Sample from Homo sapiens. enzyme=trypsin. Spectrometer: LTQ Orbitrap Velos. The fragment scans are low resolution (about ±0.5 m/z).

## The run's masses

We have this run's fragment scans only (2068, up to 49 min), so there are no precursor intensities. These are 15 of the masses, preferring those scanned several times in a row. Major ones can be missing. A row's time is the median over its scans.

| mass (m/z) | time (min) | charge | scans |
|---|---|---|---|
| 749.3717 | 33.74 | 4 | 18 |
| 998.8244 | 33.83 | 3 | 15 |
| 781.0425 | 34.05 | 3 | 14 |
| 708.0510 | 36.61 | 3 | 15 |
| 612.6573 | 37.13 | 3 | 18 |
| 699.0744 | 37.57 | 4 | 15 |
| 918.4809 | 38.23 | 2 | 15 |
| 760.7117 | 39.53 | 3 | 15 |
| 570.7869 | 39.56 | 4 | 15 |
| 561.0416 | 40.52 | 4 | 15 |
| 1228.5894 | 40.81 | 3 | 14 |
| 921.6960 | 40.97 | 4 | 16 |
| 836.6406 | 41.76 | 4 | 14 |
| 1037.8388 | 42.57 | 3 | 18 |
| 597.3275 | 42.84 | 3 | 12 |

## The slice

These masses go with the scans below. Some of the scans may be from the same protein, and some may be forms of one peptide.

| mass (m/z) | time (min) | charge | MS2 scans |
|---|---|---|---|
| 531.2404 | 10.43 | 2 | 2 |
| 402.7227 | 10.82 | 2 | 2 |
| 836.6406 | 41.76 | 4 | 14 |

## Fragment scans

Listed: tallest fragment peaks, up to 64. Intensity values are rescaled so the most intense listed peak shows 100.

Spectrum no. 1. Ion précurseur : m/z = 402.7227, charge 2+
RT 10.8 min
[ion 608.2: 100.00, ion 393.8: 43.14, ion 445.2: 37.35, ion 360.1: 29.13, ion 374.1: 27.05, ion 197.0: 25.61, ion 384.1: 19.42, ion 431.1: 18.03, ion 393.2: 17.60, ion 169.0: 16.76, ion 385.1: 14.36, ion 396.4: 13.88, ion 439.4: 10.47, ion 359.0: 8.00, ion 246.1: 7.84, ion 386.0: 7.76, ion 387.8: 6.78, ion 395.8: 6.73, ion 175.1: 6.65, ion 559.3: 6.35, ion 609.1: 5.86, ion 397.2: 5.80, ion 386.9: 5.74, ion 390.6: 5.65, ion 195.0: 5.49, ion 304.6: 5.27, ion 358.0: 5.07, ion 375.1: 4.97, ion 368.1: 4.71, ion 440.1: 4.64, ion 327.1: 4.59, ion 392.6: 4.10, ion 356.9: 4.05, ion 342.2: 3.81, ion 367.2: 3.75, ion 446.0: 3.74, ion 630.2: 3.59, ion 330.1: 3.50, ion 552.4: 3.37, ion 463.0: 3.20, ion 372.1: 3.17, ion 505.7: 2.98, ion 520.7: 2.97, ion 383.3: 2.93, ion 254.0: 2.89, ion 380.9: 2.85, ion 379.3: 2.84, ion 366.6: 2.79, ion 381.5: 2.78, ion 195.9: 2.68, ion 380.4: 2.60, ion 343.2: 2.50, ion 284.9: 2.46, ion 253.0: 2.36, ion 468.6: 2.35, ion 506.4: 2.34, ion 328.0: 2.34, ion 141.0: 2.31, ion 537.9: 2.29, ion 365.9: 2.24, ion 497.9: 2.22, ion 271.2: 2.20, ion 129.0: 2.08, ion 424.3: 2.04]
Ions assigned:
| m/z | ion |
|---|---|
| 175.1 | y1 |
| 246.1 | y2 |
| 630.2 | b6 |
| 393.8 | parent-H2O^2 |
Top hit: NLM(+15.99)ALAR (confidence 15%) / SSAQQRK (confidence 10%)
More than one sequence is compatible with the scan.

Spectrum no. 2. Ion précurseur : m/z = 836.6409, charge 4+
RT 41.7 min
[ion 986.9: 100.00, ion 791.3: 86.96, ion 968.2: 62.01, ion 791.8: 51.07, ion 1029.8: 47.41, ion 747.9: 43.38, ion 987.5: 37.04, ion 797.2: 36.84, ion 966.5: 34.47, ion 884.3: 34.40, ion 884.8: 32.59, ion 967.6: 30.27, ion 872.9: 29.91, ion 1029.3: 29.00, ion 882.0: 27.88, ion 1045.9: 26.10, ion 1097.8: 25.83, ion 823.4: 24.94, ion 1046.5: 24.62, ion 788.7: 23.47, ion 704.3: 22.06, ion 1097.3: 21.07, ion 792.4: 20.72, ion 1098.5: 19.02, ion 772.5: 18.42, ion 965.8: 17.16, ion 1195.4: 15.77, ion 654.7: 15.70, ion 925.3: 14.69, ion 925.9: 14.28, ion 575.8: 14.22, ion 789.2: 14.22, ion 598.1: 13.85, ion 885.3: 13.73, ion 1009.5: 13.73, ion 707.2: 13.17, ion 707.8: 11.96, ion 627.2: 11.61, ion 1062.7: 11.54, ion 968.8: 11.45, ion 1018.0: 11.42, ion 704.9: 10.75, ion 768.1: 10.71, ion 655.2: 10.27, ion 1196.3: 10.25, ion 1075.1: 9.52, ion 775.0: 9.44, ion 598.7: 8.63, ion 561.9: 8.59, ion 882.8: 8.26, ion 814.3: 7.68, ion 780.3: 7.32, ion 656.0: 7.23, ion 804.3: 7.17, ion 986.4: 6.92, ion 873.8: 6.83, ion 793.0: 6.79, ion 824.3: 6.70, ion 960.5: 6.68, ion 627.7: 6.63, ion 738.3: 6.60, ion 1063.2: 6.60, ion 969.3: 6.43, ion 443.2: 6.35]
Ions assigned:
| m/z | ion |
|---|---|
| 738.3 | y6 |
| 1195.4 | y11 |
| 747.9 | y14^2 |
| 884.3 | y17^2 |
| 966.5 | y18^2 |
| 1045.9 | y20^2 |
| 1097.8 | y21^2 |
| 986.9 | y28^3 |
| 1029.8 | y29^3 |
| 1062.7 | y30^3 |
| 443.2 | b5 |
| 575.8 | b11^2 |
| 627.2 | b12^2 |
| 882.0 | b17^2 |
| 925.3 | b18^2 |
| 1075.1 | b21^2 |
| 823.4 | b16-H2O^2 |
| 872.9 | b17-H2O^2 |
| 1009.5 | b20-H2O^2 or a10 |
| 1196.3 | y11 M+1 |
Top hit: SAVQGPPERDLCGCYSVSSVLPGCAEPWNHGK (confidence 99%)
Source protein: Immunoglobulin heavy constant alpha 1 (IGHA1, P01876)

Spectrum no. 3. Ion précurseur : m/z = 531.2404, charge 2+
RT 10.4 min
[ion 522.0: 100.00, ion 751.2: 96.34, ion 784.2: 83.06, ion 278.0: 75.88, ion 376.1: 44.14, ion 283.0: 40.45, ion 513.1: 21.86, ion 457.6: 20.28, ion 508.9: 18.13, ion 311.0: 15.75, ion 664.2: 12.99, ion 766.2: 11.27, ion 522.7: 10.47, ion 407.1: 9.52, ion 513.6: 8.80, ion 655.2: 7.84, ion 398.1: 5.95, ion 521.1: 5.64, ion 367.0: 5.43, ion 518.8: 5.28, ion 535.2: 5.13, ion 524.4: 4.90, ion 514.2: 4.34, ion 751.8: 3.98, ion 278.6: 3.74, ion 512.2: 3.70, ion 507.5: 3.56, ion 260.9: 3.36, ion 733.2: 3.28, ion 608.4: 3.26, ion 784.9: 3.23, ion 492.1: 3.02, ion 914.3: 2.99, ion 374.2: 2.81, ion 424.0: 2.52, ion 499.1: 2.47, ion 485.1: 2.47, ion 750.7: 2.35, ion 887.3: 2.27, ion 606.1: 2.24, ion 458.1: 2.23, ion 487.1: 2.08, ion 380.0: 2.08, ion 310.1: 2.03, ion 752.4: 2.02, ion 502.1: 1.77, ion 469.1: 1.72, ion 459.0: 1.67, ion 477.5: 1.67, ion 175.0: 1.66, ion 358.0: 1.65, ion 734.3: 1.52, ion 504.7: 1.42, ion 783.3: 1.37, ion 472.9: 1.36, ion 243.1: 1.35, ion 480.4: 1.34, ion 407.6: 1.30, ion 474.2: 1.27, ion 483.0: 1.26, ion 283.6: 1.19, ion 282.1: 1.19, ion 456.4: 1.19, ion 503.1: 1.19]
Ions assigned:
| m/z | ion |
|---|---|
| 175.0 | y1 |
| 278.0 | y2 |
| 407.1 | y3 |
| 535.2 | y4 |
| 664.2 | y5 |
| 751.2 | y6 |
| 376.1 | y6^2 |
| 914.3 | y7 |
| 457.6 | y7^2 |
| 311.0 | b2 |
| 398.1 | b3 |
| 655.2 | b5 |
| 784.2 | b6 |
| 887.3 | b7 |
| 260.9 | y2-NH3 |
| 733.2 | y6-H2O |
| 380.0 | b3-H2O |
| 766.2 | b6-H2O |
| 283.0 | a2 |
| 499.1 | a4 |
| 522.0 | parent-H2O^2 |
Top hit: FYSEKECR (confidence 99%)
Source protein: Protein AMBP (AMBP, P02760)

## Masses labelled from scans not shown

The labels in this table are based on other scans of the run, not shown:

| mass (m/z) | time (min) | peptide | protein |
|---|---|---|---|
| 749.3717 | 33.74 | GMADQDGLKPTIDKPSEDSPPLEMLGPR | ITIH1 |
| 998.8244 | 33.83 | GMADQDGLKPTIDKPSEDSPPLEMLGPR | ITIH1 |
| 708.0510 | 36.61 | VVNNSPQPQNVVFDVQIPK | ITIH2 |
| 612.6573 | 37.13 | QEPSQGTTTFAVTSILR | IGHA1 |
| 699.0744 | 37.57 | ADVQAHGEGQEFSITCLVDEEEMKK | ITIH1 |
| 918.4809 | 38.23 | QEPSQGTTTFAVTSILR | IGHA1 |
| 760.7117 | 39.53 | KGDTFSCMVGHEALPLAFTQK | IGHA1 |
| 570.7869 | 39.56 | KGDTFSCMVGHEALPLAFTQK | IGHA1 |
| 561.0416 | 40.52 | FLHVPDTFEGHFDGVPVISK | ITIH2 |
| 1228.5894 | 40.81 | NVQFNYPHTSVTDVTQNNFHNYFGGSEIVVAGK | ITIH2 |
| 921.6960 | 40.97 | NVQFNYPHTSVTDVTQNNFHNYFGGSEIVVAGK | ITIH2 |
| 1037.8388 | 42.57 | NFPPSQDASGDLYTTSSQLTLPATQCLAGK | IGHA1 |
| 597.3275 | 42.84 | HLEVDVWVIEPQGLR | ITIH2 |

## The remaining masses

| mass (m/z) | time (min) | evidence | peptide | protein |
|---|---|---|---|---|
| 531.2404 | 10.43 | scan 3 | FYSEKECR | AMBP |
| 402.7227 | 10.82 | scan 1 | NLM(+15.99)ALAR (only a guess) | - |
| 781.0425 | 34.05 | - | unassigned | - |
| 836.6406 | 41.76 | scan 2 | SAVQGPPERDLCGCYSVSSVLPGCAEPWNHGK | IGHA1 |